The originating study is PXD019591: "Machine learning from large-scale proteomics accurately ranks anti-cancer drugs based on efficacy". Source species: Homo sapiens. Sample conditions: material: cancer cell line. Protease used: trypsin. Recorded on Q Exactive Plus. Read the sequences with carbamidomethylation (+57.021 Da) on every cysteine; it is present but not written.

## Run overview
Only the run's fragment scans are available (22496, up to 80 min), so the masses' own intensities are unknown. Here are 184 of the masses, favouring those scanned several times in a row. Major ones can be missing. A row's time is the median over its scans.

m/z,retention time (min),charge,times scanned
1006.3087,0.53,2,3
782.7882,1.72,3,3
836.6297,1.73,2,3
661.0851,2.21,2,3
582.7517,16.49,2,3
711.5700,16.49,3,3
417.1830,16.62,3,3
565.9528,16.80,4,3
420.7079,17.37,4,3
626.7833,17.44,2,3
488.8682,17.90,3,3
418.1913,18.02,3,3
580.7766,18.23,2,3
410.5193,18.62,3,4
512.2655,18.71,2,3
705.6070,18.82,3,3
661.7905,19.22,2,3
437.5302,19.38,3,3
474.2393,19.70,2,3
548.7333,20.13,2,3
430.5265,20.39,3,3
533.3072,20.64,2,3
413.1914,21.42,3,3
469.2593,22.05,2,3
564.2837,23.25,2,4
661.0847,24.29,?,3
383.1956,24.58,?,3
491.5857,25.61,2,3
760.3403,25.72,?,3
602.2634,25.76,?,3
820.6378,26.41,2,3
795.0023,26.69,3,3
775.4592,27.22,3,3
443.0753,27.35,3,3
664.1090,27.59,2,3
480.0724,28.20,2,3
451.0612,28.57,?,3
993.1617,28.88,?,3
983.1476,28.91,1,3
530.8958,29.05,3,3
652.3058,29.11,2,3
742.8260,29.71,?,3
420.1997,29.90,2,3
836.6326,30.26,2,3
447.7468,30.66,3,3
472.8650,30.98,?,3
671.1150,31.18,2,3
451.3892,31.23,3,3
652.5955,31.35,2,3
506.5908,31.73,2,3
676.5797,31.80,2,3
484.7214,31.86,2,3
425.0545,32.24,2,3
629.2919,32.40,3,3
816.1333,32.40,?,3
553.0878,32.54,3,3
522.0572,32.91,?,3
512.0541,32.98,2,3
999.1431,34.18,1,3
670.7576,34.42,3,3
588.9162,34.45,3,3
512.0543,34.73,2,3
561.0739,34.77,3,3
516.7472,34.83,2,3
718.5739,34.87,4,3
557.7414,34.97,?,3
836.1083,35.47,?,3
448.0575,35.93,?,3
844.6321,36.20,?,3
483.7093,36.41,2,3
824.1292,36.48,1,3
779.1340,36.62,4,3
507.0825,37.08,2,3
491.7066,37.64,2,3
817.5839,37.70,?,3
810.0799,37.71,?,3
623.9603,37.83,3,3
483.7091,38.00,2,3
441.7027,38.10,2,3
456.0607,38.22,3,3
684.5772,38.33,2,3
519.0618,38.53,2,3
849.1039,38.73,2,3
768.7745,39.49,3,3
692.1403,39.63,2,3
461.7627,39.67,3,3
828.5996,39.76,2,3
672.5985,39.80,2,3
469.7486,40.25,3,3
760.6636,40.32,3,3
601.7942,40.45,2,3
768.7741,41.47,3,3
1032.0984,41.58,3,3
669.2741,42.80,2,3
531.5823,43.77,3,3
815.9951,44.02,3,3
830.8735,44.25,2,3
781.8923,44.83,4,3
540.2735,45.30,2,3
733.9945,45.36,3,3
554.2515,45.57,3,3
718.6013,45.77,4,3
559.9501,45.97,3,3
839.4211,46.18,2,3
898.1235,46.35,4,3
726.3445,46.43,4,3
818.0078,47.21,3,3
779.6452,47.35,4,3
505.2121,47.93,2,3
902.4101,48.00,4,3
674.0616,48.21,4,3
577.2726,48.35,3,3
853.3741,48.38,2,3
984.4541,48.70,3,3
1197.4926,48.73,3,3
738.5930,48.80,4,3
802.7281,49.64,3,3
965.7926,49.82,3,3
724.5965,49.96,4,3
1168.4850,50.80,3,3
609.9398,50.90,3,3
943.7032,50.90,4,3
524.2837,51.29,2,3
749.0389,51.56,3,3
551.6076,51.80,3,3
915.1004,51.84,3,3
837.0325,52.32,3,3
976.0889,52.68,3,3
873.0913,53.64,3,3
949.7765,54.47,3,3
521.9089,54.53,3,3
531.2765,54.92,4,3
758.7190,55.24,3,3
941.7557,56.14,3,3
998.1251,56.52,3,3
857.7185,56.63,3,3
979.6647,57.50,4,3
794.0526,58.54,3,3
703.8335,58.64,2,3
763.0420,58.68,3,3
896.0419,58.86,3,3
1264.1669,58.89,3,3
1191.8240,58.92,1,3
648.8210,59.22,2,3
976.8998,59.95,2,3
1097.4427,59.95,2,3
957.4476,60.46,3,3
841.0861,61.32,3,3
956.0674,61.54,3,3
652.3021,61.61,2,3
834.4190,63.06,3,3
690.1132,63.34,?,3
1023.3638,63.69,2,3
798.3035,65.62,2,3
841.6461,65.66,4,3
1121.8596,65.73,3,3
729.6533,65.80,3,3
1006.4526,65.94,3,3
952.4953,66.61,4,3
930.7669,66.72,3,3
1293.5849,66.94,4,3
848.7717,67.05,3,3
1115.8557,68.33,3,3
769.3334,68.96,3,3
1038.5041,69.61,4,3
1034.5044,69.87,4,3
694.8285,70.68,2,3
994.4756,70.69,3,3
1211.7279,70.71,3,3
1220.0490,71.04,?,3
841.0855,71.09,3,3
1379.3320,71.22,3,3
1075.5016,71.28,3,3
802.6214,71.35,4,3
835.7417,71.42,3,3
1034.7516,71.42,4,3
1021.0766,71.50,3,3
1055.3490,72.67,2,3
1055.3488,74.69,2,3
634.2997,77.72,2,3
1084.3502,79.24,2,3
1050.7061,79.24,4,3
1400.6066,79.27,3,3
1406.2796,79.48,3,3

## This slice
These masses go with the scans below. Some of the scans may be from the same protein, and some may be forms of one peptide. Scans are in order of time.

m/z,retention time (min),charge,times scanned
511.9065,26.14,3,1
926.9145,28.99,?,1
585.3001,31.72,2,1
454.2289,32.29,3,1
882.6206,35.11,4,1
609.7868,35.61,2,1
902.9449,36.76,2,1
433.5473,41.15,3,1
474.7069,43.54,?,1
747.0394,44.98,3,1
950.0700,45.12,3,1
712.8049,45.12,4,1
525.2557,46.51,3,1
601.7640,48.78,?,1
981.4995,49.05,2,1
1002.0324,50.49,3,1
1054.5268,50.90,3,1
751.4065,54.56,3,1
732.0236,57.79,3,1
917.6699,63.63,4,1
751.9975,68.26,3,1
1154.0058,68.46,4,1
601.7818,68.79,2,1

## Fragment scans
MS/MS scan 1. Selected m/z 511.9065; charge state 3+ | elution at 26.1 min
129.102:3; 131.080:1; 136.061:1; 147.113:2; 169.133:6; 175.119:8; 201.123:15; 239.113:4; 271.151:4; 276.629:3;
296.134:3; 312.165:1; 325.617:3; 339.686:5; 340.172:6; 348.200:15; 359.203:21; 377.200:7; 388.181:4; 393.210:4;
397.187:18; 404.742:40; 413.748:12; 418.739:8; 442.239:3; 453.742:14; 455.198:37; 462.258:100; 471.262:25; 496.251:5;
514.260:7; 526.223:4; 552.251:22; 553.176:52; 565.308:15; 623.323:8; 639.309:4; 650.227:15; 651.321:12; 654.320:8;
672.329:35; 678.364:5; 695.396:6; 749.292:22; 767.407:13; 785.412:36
Proposed sequence: RNS(+79.97)DPVIGTHTEK
Assignment confidence: 0.99
Fragment assignments: 553.176 (b4); 455.198 (b4-H3PO4); 785.412 (y7); 672.329 (y6); 552.251 (b5-H3PO4); 749.292 (b6); 650.227 (b5); 767.407 (y7-H2O); 651.321 (b6-H3PO4); 654.320 (y6-H2O); 514.260 (y4); 377.200 (y3); 340.172 (b3-H3PO4); 496.251 (y4-H2O); 271.151 (b2); 393.210 (y7++); 239.113 (internal TH); 276.629 (b5-H3PO4++); 296.134 (internal GTH); 325.617 (b5++); 129.102 (y1-H2O); 147.113 (y1)

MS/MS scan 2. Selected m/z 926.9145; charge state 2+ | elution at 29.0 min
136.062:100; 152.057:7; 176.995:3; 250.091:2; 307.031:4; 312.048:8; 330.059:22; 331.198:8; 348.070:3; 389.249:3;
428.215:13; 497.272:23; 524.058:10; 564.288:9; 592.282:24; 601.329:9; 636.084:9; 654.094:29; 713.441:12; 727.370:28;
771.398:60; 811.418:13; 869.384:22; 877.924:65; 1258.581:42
Proposed sequence: GVGSGPHPPDTQQPS(+79.97)PSK
Assignment confidence: 0.60
Fragment assignments: 877.924 (prec-H3PO4++); 1258.581 (b13); 592.282 (b7); 497.272 (y5-H3PO4); 564.288 (a7); 331.198 (y3)

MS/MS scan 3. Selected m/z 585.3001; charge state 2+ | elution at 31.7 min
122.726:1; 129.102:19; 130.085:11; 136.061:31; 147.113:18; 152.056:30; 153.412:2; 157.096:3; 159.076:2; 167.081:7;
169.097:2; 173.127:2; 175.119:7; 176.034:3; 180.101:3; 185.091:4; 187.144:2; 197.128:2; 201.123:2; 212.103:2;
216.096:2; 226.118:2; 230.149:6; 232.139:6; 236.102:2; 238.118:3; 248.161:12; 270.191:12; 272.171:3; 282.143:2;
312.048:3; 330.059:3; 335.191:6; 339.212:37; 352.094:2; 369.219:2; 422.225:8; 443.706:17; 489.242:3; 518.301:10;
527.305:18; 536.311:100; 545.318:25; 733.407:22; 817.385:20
Proposed sequence: RLS(+79.97)PTLSSTK
Assignment confidence: 0.99
Fragment assignments: 536.311 (prec-H3PO4++); 339.212 (b3-H3PO4); 733.407 (y7); 817.385 (b7-H2O); 129.102 (y1-H2O); 147.113 (y1); 248.161 (y2); 270.191 (b2); 130.085 (y1-NH3); 422.225 (y4); 335.191 (y3); 230.149 (y2-H2O); 369.219 (b7-H3PO4++); 201.123 (internal LS); 173.127 (internal LS-CO)

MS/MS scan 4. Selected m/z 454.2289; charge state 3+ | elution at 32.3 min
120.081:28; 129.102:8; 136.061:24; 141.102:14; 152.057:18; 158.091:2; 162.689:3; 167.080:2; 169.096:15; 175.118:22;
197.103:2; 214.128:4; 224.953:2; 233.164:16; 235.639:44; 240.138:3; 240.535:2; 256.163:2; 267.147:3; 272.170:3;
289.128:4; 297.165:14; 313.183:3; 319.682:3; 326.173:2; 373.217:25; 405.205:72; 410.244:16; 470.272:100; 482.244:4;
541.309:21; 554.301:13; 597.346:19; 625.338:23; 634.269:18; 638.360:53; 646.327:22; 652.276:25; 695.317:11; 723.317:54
Proposed sequence: RGT(+79.97)LSGAPAPPTR
Assignment confidence: 0.95
Fragment assignments: 470.272 (y4); 723.317 (b7); 638.360 (y6); 235.639 (y4++); 652.276 (b6); 373.217 (y3); 625.338 (b7-H3PO4); 175.118 (y1); 541.309 (y5); 634.269 (b6-H2O); 410.244 (b4-H3PO4); 169.096 (internal AP); 297.165 (b3-H3PO4); 141.102 (internal AP-CO); 554.301 (b6-H3PO4); 695.317 (a7); 289.128 (b5-H2O++); 214.128 (b2); 319.682 (y6++); 197.103 (b2-NH3); 158.091 (y1-NH3)

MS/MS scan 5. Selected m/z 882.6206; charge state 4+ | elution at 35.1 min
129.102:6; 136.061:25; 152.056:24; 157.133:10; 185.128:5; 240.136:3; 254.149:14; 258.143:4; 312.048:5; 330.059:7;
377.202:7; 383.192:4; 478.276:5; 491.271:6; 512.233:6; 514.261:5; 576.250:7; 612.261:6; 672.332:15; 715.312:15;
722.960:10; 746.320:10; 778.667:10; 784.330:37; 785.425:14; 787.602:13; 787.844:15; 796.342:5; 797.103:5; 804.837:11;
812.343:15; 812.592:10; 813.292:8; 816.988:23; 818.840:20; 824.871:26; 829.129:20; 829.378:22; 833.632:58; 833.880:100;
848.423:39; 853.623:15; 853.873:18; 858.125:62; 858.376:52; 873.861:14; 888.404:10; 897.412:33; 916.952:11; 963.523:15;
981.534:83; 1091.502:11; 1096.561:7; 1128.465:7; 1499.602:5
Against scan 1, this peptide measures about 1993.76 Da heavier. The peaks in common include that scan's y3, y4 and y6.
Proposed sequence: ALS(+79.97)EEKDEEDGENAHPYRNS(+79.97)DPVIGTHTEK
Assignment confidence: 0.90
Fragment assignments: 981.534 (y9); 858.125 (prec-H3PO4++++); 858.376 (prec-H3PO4++++ 13C); 848.423 (y15-H3PO4++); 897.412 (y15++); 818.840 (b15-H3PO4++); 672.332 (y6); 963.523 (y9-H2O); 254.149 (b3-H3PO4); 916.952 (y16-H3PO4++); 888.404 (y15-H2O++); 157.133 (a2); 813.292 (internal PYRNS(+79.97)D); 1128.465 (b10-H3PO4); 377.202 (y3); 1096.561 (y10); 491.271 (y9++); 512.233 (b5-H3PO4); 129.102 (y1-H2O); 514.261 (y4); 185.128 (b2); 1499.602 (b14-H3PO4); 258.143 (y2-H2O); 383.192 (b4-H3PO4)

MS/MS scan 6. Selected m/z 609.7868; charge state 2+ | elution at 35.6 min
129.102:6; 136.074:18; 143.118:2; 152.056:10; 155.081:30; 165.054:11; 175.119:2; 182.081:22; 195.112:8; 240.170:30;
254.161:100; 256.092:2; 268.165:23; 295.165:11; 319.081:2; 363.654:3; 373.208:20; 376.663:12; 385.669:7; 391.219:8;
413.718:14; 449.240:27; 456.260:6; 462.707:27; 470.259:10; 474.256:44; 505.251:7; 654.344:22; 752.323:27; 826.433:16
Proposed sequence: RPHT(+79.97)PTPGIY
Assignment confidence: 0.98
Fragment assignments: 254.161 (b2); 474.256 (b4-H3PO4); 155.081 (internal PG); 752.323 (b6-H2O); 462.707 (b8++); 449.240 (y4); 268.165 (internal PGI); 182.081 (y1); 373.208 (b3-H2O); 136.074 (immonium Y); 826.433 (b8-H3PO4); 413.718 (b8-H3PO4++); 376.663 (b6-H2O++); 295.165 (y2); 470.259 (b9-H3PO4++); 391.219 (b3); 385.669 (b6++); 319.081 (internal HT(+79.97))

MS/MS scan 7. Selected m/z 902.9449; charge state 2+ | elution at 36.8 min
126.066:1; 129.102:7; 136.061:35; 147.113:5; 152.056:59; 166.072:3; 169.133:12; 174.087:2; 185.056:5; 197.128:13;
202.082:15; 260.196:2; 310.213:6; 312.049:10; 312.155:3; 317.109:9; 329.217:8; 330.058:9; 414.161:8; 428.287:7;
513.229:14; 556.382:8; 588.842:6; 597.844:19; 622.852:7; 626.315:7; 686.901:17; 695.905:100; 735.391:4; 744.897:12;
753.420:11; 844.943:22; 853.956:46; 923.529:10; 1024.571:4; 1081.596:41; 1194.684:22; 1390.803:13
Proposed sequence: NSDPVIGTHTEKVS(+79.97)LK
Assignment confidence: 0.98
Fragment assignments: 695.905 (y13-H3PO4++); 853.956 (prec-H3PO4++); 1081.596 (y10-H3PO4); 1194.684 (y11-H3PO4); 597.844 (y11-H3PO4++); 202.082 (b2); 513.229 (b5); 1390.803 (y13-H3PO4); 197.128 (internal PV); 744.897 (y13++); 169.133 (internal PV-CO); 753.420 (y14-H3PO4++); 923.529 (y8-H3PO4); 317.109 (b3); 414.161 (b4); 329.217 (y3-H3PO4); 556.382 (y5-H3PO4); 428.287 (y4-H3PO4); 626.315 (b6); 129.102 (y1-H2O); 310.213 (internal PVI); 147.113 (y1); 185.056 (b2-NH3); 1024.571 (y9-H3PO4); 312.155 (internal DPV); 260.196 (y2); 174.087 (a2)

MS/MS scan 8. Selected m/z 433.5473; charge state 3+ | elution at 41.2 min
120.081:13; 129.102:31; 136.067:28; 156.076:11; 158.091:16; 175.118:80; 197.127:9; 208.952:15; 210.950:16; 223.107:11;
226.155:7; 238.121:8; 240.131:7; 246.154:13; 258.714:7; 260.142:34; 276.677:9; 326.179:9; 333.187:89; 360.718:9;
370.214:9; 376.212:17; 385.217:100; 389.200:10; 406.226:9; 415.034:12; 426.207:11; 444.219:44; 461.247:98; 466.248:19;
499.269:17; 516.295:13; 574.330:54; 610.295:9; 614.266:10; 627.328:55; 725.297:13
Proposed sequence: KMS(+79.97)LGQLQSAR
Assignment confidence: 0.99
Fragment assignments: 461.247 (y4); 333.187 (y3); 175.118 (y1); 627.328 (b6-H3PO4); 574.330 (y5); 444.219 (y4-NH3); 260.142 (b2); 499.269 (b5-H3PO4); 158.091 (y1-NH3); 725.297 (b6); 246.154 (y2)

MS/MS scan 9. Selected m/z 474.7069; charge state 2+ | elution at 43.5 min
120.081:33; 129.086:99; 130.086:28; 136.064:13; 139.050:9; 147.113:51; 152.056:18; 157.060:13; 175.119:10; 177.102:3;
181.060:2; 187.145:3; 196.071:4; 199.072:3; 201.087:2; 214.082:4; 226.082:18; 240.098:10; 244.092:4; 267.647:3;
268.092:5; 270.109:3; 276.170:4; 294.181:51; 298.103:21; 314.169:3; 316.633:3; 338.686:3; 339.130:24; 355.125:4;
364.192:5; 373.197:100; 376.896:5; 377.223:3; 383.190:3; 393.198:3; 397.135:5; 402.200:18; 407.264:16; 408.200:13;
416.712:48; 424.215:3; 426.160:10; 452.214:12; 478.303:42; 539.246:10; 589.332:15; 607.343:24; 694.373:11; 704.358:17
Proposed sequence: SS(+79.97)SEALFK
Assignment confidence: 0.70
Other candidates: S(+79.97)SSEALFK (0.30)
The site of the modification is ambiguous.
Fragment assignments under the best match: 147.113 (y1); 294.181 (y2); 478.303 (y4); 120.081 (immonium F); 130.086 (y1-NH3); 607.343 (y5); 407.264 (y3); 589.332 (y5-H2O); 157.060 (b2-H3PO4); 694.373 (y6); 276.170 (y2-H2O); 244.092 (b3-H3PO4); 314.169 (internal EAL); 338.686 (y6-H2O++)

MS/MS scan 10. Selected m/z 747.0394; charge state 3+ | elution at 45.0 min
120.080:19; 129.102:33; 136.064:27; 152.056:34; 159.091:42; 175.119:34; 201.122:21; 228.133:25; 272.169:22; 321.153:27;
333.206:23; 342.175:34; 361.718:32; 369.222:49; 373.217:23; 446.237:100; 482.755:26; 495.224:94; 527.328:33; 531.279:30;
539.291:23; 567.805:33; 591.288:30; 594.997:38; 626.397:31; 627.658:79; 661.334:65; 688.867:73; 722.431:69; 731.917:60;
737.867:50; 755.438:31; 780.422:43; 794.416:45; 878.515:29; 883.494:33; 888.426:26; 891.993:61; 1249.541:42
Proposed sequence: ETQPGPS(+79.97)PTTALTGVGPAKPPR
Assignment confidence: 0.85
Fragment assignments: 495.224 (b5-H2O); 627.658 (y19+++); 722.431 (y7); 891.993 (y19-H3PO4++); 731.917 (y15++); 369.222 (y3); 175.119 (y1); 361.718 (y7++); 878.515 (y9); 333.206 (y6++); 272.169 (y2)

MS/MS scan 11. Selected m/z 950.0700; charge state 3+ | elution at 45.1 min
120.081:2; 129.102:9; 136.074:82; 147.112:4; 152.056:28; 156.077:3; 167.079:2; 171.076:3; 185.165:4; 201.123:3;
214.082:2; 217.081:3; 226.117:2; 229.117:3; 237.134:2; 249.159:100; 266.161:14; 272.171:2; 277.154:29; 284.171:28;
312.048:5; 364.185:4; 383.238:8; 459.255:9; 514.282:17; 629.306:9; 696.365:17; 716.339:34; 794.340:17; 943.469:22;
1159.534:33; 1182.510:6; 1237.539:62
Proposed sequence: YISSGNS(+79.97)DNGKEDLESENLSDMVHK
Assignment confidence: 0.45
Other candidates: YISS(+79.97)GNSDNGKEDLESENLSDMVHK (0.40)
The site of the modification is ambiguous.
Fragment assignments under the best match: 249.159 (a2); 136.074 (immonium Y); 1237.539 (y23-H3PO4++); 716.339 (y6); 1159.534 (y10); 277.154 (b2); 284.171 (y2); 943.469 (y8); 514.282 (y4); 266.161 (y2-H2O); 129.102 (y1-H2O); 629.306 (y5); 383.238 (y3); 364.185 (b3); 147.112 (y1); 217.081 (internal ES); 201.123 (internal IS); 229.117 (internal DL); 237.134 (internal VH)

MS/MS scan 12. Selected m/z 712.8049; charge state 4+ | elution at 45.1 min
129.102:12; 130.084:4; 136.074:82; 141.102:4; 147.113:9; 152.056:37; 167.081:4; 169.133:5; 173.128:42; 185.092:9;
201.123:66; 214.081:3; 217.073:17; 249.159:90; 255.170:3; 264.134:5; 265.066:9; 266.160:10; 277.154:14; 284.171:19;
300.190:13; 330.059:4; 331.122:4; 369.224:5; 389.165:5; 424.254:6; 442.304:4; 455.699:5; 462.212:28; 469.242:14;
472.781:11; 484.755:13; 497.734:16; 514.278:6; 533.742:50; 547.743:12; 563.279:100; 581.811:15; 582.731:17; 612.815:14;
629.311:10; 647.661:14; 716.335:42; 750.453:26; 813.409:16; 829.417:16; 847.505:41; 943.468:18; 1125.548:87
Proposed sequence: YISSGNSDNGKEDLES(+79.97)ENLSDMVHK
Assignment confidence: 0.30
Other candidates: YIS(+79.97)SGNSDNGKEDLESENLSDMVHK (0.20); YISS(+79.97)GNSDNGKEDLESENLSDMVHK (0.20); YISSGNS(+79.97)DNGKEDLESENLSDMVHK (0.15)
The site of the modification is ambiguous.
Fragment assignments under the best match: 249.159 (a2); 136.074 (immonium Y); 716.335 (y6); 284.171 (y2); 943.468 (y8); 829.417 (y7); 277.154 (b2); 129.102 (y1-H2O); 266.160 (y2-H2O); 629.311 (y5); 147.113 (y1); 514.278 (y4); 130.084 (y1-NH3)

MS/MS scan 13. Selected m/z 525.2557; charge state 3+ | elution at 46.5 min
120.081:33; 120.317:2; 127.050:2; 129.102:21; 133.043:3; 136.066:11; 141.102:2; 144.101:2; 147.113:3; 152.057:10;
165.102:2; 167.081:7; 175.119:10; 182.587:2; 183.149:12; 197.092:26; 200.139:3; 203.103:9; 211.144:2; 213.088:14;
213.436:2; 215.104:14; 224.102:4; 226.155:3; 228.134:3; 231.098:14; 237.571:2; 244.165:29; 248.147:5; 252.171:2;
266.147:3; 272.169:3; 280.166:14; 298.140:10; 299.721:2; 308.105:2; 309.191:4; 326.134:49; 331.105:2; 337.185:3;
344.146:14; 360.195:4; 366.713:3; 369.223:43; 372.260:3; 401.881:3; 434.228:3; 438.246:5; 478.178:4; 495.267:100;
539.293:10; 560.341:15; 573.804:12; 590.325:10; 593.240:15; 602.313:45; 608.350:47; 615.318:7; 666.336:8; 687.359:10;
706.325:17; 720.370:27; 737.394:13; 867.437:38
Proposed sequence: GGLTS(+79.97)PIFCSTKPK with an M+1 precursor
Assignment confidence: 0.95
Fragment assignments: 867.437 (y7); 120.081 (immonium F); 244.165 (y2); 720.370 (y6); 129.102 (y1-H2O); 706.325 (b7); 593.240 (b6); 560.341 (y5); 573.804 (y10-H3PO4++); 539.293 (y9++); 133.043 (immonium C(cam)); 228.134 (b3); 434.228 (y7++); 372.260 (y3); 200.139 (a3); 147.113 (y1); 226.155 (y2-H2O)

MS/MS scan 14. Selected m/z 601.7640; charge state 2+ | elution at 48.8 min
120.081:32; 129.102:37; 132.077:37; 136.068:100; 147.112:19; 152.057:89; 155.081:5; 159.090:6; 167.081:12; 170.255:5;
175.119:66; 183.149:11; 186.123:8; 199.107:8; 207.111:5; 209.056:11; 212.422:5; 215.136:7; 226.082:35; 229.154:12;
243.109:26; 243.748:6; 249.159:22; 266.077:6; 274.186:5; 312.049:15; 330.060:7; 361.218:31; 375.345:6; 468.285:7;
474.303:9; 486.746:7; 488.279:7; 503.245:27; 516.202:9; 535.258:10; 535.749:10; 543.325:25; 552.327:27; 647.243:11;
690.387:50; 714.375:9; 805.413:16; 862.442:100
Proposed sequence: NQGDFS(+79.97)LSVR
Assignment confidence: 0.99
Fragment assignments: 862.442 (y8-H3PO4); 175.119 (y1); 690.387 (y6-H3PO4); 226.082 (b2-NH3); 120.081 (immonium F); 361.218 (y3); 243.109 (b2); 543.325 (y5-H3PO4); 805.413 (y7-H3PO4); 474.303 (y4); 274.186 (y2)

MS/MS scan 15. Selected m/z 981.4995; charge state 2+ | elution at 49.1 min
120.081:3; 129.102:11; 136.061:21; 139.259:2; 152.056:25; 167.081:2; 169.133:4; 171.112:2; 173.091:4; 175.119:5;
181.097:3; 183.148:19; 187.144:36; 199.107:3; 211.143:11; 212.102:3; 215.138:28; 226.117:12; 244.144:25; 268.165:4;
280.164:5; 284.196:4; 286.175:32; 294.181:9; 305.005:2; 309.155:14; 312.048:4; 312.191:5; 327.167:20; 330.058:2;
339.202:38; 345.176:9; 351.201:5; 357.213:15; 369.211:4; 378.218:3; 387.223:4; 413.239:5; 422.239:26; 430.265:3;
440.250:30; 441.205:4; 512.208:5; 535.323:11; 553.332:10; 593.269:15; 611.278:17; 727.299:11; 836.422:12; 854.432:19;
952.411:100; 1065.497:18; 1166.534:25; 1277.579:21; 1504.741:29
Proposed sequence: TIAATPIQTLPQSQST(+79.97)PK
Assignment confidence: 0.60
Other candidates: TIAATPIQTLPQSQS(+79.97)TPK (0.40)
The site of the modification is ambiguous.
Fragment assignments under the best match: 952.411 (y8); 339.202 (b4-H2O); 187.144 (a2); 286.175 (b3); 440.250 (b5-H2O); 1504.741 (y13); 215.138 (b2); 1166.534 (y10); 1277.579 (y11-NH3); 854.432 (y8-H3PO4); 183.148 (internal PI-CO); 1065.497 (y9); 357.213 (b4); 226.117 (internal PQ); 211.143 (internal PI); 129.102 (y1-H2O); 727.299 (y6); 553.332 (internal PIQTL); 294.181 (internal TPI-H2O); 512.208 (y4); 312.191 (internal TPI); 268.165 (b3-H2O); 173.091 (internal AT); 441.205 (internal PQSQ); 199.107 (internal TP); 181.097 (internal TP-H2O); 171.112 (internal TP-CO)

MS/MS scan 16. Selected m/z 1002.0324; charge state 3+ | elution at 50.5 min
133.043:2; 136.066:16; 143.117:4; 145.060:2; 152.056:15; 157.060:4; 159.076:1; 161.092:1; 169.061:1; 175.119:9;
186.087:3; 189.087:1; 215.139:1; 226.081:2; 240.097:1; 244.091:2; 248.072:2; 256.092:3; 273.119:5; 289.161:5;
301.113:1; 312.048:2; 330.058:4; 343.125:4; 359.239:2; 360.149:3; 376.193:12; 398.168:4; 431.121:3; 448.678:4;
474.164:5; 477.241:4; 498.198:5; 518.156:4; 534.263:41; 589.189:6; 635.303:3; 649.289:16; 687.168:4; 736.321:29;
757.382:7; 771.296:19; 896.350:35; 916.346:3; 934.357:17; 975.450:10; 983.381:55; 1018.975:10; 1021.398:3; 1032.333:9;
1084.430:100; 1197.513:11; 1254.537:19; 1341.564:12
Proposed sequence: ASDS(+79.97)MDSLYSGQS(+79.97)SSSGITSCSDGTSNR
Assignment confidence: 0.30
Other candidates: ASDS(+79.97)MDS(+79.97)LYSGQSSSSGITSCSDGTSNR (0.15); ASDS(+79.97)MDSLYSGQSS(+79.97)SSGITSCSDGTSNR (0.15); ASDS(+79.97)MDSLY(+79.97)SGQSSSSGITSCSDGTSNR (0.10)
The site of the modification is ambiguous.
Fragment assignments under the best match: 1084.430 (y10); 983.381 (y9); 534.263 (y5); 896.350 (y8); 736.321 (y7); 1254.537 (y12); 934.357 (y18++); 649.289 (y6); 1341.564 (y13); 376.193 (y3); 1197.513 (y11); 1032.333 (b9-H2O); 175.119 (y1); 589.189 (b6-H3PO4); 273.119 (internal SGQ); 289.161 (y2); 474.164 (b5-H3PO4); 448.678 (y8++); 343.125 (b4-H3PO4); 687.168 (b6); 477.241 (y4); 360.149 (y7-NH3++); 186.087 (internal GQ); 256.092 (b3-H2O); 133.043 (immonium C(cam)); 145.060 (internal SG); 161.092 (internal TS-CO); 215.139 (internal IT); 189.087 (internal TS); 159.076 (b2)

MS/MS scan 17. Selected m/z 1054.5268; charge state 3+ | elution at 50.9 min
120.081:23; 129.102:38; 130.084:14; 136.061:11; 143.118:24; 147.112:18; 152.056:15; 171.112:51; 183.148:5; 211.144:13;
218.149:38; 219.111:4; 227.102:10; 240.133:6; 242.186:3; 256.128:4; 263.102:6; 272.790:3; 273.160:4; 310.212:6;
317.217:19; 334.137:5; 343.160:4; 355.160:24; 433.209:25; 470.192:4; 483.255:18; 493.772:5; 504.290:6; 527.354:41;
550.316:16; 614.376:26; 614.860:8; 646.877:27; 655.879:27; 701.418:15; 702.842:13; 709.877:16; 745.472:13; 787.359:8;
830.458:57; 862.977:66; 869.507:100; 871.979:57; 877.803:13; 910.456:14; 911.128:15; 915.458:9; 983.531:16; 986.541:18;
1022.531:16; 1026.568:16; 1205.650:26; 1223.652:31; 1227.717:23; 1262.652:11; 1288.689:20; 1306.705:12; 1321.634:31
Proposed sequence: VAFDPEQKPLHGVLKT(+79.97)PTSS(+79.97)PASSPLVAK
Assignment confidence: 0.80
Other candidates: VAFDPEQKPLHGVLKT(+79.97)PTS(+79.97)SPASSPLVAK (0.15)
The site of the modification is ambiguous.
Fragment assignments under the best match: 869.507 (y9); 871.979 (b16-H3PO4++); 830.458 (b15++); 171.112 (b2); 527.354 (y5); 218.149 (y2); 129.102 (y1-H2O); 1321.634 (y13); 1223.652 (y13-H3PO4); 433.209 (b4); 143.118 (a2); 355.160 (internal PEQ); 120.081 (immonium F); 317.217 (y3); 483.255 (internal PEQK); 147.112 (y1); 709.877 (b13++); 701.418 (y7); 130.084 (y1-NH3); 702.842 (y14-H3PO4++); 211.144 (internal PL); 1262.652 (b11); 227.102 (internal PE); 915.458 (b8); 787.359 (b7); 310.212 (internal PLV); 263.102 (internal FD); 504.290 (internal PLHGV); 334.137 (internal AFD); 183.148 (internal PL-CO); 256.128 (internal PAS); 343.160 (internal PASS); 219.111 (internal AF); 242.186 (internal LK)

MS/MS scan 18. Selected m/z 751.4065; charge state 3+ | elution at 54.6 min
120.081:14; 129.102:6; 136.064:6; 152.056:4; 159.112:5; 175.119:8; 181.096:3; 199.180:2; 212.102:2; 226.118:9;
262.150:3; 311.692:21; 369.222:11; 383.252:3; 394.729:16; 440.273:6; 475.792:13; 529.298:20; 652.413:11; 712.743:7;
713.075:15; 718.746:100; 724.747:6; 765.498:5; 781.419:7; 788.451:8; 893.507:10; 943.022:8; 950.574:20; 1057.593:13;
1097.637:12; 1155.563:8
Proposed sequence: RLPATLLNAFPTAPS(+79.97)PRPPR
Assignment confidence: 0.99
Fragment assignments: 718.746 (prec-H3PO4+++); 311.692 (y5++); 950.574 (b9); 529.298 (y10-H3PO4++); 394.729 (y7-H3PO4++); 120.081 (immonium F); 1057.593 (y10-H3PO4); 475.792 (b9++); 1097.637 (b10); 652.413 (b6); 369.222 (y3); 893.507 (b17-H3PO4++); 788.451 (y7-H3PO4); 1155.563 (y10); 943.022 (y18-H3PO4++); 175.119 (y1); 440.273 (b8++); 765.498 (b7); 383.252 (b7++)

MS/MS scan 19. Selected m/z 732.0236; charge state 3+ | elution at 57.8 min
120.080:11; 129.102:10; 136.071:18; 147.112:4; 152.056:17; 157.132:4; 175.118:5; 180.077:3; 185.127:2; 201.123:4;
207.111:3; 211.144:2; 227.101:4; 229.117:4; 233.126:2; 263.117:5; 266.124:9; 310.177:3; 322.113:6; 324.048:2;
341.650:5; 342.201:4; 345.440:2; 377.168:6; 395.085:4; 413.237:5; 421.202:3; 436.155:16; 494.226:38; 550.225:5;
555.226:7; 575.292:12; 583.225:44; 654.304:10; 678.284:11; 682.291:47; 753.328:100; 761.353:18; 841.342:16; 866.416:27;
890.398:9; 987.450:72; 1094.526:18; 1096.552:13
Proposed sequence: SHN(-17.03)NFVAILDLPEGEHQYK
Assignment confidence: 0.60
Other candidates: SHNN(-17.03)FVAILDLPEGEHQYK (0.10)
The site of the modification is ambiguous.
Fragment assignments under the best match: 753.328 (b7); 987.450 (y8); 682.291 (b6); 583.225 (b5); 494.226 (y8++); 866.416 (b8); 1094.526 (b10); 761.353 (y6); 436.155 (b4); 575.292 (y4); 120.080 (immonium F); 678.284 (internal PEGEHQ); 129.102 (y1-H2O); 890.398 (y7); 266.124 (internal HQ); 555.226 (a5); 377.168 (b7++); 322.113 (b3); 550.225 (internal PEGEH); 413.237 (internal AILD); 341.650 (b6++); 147.112 (y1); 201.123 (internal LD-CO); 229.117 (internal LD); 157.132 (internal AI-CO); 227.101 (internal PE); 342.201 (internal ILD); 421.202 (y3-NH3); 310.177 (y2); 211.144 (internal LP); 185.127 (internal AI)

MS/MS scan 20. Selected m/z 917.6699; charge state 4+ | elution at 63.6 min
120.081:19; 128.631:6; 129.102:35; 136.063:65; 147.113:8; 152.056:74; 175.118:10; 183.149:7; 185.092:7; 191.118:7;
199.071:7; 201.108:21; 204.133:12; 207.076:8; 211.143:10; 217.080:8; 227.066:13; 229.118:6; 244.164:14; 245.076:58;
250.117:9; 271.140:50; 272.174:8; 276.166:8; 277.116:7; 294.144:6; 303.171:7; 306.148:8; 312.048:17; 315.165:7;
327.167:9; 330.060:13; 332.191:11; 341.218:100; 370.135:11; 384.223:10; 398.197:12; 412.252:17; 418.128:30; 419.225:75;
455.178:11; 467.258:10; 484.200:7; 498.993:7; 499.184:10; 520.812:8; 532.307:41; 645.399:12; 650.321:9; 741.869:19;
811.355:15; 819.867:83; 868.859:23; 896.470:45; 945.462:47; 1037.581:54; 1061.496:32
Proposed sequence: KFQDLS(+79.97)EGSSISQLSFAEDISADEDDQILSQGK
Assignment confidence: 0.30
Other candidates: KFQDLSEGS(+79.97)SISQLSFAEDISADEDDQILSQGK (0.20); KFQDLSEGSS(+79.97)ISQLSFAEDISADEDDQILSQGK (0.15); KFQDLSEGSSIS(+79.97)QLSFAEDISADEDDQILSQGK (0.10)
The site of the modification is ambiguous.
Fragment assignments under the best match: 419.225 (y4); 532.307 (y5); 129.102 (y1-H2O); 1061.496 (b10-H3PO4); 201.108 (y4-H2O++); 120.081 (immonium F); 645.399 (y6); 204.133 (y2); 332.191 (y3); 276.166 (b2); 147.113 (y1); 484.200 (b8-H2O++); 315.165 (y3-NH3)

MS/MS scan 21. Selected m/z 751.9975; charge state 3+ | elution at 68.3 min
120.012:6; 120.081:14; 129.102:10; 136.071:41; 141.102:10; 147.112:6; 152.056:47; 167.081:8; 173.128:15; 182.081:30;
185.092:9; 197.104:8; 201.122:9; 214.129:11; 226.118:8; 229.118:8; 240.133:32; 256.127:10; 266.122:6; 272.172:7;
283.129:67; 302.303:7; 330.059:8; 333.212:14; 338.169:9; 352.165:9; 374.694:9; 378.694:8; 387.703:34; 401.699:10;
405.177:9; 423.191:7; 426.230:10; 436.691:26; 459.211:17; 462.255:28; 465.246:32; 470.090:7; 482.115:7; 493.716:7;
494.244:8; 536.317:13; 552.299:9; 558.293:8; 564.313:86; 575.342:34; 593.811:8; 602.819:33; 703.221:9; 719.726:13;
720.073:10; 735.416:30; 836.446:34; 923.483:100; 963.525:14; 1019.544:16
Proposed sequence: GRPGS(+79.97)GTSGVDS(+79.97)LSNFIESVK
Assignment confidence: 0.25
Other candidates: GRPGS(+79.97)GTS(+79.97)GVDSLSNFIESVK (0.25); GRPGS(+79.97)GT(+79.97)SGVDSLSNFIESVK (0.15); GRPGSGTS(+79.97)GVDS(+79.97)LSNFIESVK (0.10)
The site of the modification is ambiguous.
Fragment assignments under the best match: 923.483 (y8); 575.342 (y5); 836.446 (y7); 462.255 (y4); 1019.544 (y9-NH3); 333.212 (y3); 120.081 (immonium F); 214.129 (b2); 129.102 (y1-H2O); 494.244 (b6-H3PO4); 197.104 (b2-NH3); 147.112 (y1)

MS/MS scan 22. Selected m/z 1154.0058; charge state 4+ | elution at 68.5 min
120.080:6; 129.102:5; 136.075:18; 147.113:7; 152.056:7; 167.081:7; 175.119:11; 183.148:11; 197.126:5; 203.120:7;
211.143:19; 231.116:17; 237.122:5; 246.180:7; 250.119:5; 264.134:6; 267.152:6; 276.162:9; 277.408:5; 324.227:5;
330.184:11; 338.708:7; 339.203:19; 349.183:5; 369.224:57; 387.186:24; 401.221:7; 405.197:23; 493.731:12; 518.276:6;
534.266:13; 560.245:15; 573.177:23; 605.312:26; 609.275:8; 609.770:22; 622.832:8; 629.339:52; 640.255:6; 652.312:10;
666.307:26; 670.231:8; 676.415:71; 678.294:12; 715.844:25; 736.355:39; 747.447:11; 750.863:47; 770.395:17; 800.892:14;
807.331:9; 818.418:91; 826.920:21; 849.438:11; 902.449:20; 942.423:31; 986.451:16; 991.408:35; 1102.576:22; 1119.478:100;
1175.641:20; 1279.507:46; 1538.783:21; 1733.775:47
Proposed sequence: MVVATYTCDQCGAETYQPIQSPTFMPLIMCPSQECQTNR
Assignment confidence: 0.90
Fragment assignments: 1119.478 (y9); 1733.775 (y14); 1279.507 (y10); 339.203 (internal QPI); 136.075 (immonium Y); 231.116 (b2); 560.245 (y9++); 678.294 (y5); 175.119 (y1); 330.184 (b3); 807.331 (y6); 203.120 (a2); 401.221 (b4); 120.080 (immonium F); 518.276 (y4); 640.255 (y10++); 324.227 (internal PLI)

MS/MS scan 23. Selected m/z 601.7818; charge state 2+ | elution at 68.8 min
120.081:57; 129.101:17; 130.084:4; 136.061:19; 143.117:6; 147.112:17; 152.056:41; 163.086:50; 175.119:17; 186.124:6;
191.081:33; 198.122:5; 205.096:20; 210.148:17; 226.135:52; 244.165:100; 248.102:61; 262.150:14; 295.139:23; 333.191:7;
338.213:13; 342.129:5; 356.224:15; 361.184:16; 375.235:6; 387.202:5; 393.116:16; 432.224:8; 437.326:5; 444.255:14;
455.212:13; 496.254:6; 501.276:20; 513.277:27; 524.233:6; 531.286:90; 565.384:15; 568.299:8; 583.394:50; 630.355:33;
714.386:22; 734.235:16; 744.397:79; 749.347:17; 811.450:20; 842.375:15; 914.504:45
Proposed sequence: GQQPCTVAEGR
Assignment confidence: 0.30
Fragment assignments: 531.286 (y5); 513.277 (y5-H2O); 175.119 (y1); 361.184 (y3); 842.375 (b8); 432.224 (y4)

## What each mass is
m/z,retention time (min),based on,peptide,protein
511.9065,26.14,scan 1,RNS(+79.97)DPVIGTHTEK,SAMSN1
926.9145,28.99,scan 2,GVGSGPHPPDTQQPS(+79.97)PSK (uncertain),"TNS3, if the peptide is right"
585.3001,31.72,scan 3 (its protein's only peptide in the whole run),RLS(+79.97)PTLSSTK,MCPH1 (rests on one peptide)
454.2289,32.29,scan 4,RGT(+79.97)LSGAPAPPTR,KIFC1
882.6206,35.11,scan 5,ALS(+79.97)EEKDEEDGENAHPYRNS(+79.97)DPVIGTHTEK,SAMSN1
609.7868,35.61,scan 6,RPHT(+79.97)PTPGIY,TRA2B
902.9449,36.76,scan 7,NSDPVIGTHTEKVS(+79.97)LK,SAMSN1
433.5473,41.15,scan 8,KMS(+79.97)LGQLQSAR,LMCD1
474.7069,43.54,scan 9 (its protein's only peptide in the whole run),SS(+79.97)SEALFK (site uncertain),MLLT3 (rests on one peptide)
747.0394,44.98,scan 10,ETQPGPS(+79.97)PTTALTGVGPAKPPR,RAB44
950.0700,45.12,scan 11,YISSGNS(+79.97)DNGKEDLESENLSDMVHK (site uncertain),SAMSN1
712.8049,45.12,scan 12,YISSGNSDNGKEDLES(+79.97)ENLSDMVHK (site uncertain),SAMSN1
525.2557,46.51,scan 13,GGLTS(+79.97)PIFCSTKPK with an M+1 precursor,PRR12
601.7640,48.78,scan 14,NQGDFS(+79.97)LSVR,PTPN6
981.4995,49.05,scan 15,TIAATPIQTLPQSQST(+79.97)PK (site uncertain),POU2F1
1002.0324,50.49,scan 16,ASDS(+79.97)MDSLYSGQS(+79.97)SSSGITSCSDGTSNR (only a guess),"SAMSN1, if the peptide is right"
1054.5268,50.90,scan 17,VAFDPEQKPLHGVLKT(+79.97)PTSS(+79.97)PASSPLVAK (site uncertain),RRP1B
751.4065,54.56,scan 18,RLPATLLNAFPTAPS(+79.97)PRPPR,NAA80
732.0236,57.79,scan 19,SHN(-17.03)NFVAILDLPEGEHQYK (uncertain),"PRKAB1, if the peptide is right"
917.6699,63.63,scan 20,KFQDLS(+79.97)EGSSISQLSFAEDISADEDDQILSQGK (only a guess),"RRP1B, if the peptide is right"
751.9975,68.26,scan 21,GRPGS(+79.97)GTSGVDS(+79.97)LSNFIESVK (only a guess),"RBM12B, if the peptide is right"
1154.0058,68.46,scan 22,MVVATYTCDQCGAETYQPIQSPTFMPLIMCPSQECQTNR,MCM7
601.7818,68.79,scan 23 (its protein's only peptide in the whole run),GQQPCTVAEGR (only a guess),"SCARF2, if the peptide is right (rests on one peptide)"

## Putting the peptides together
- Scans 1, 5, 7, 11 and 12: 4 peptides of SAM domain-containing protein SAMSN-1 (SAMSN1, Q9NSI8). These scans cover residues 88-121 and 341-365 of its 373 residues. Scan 16 may belong here too.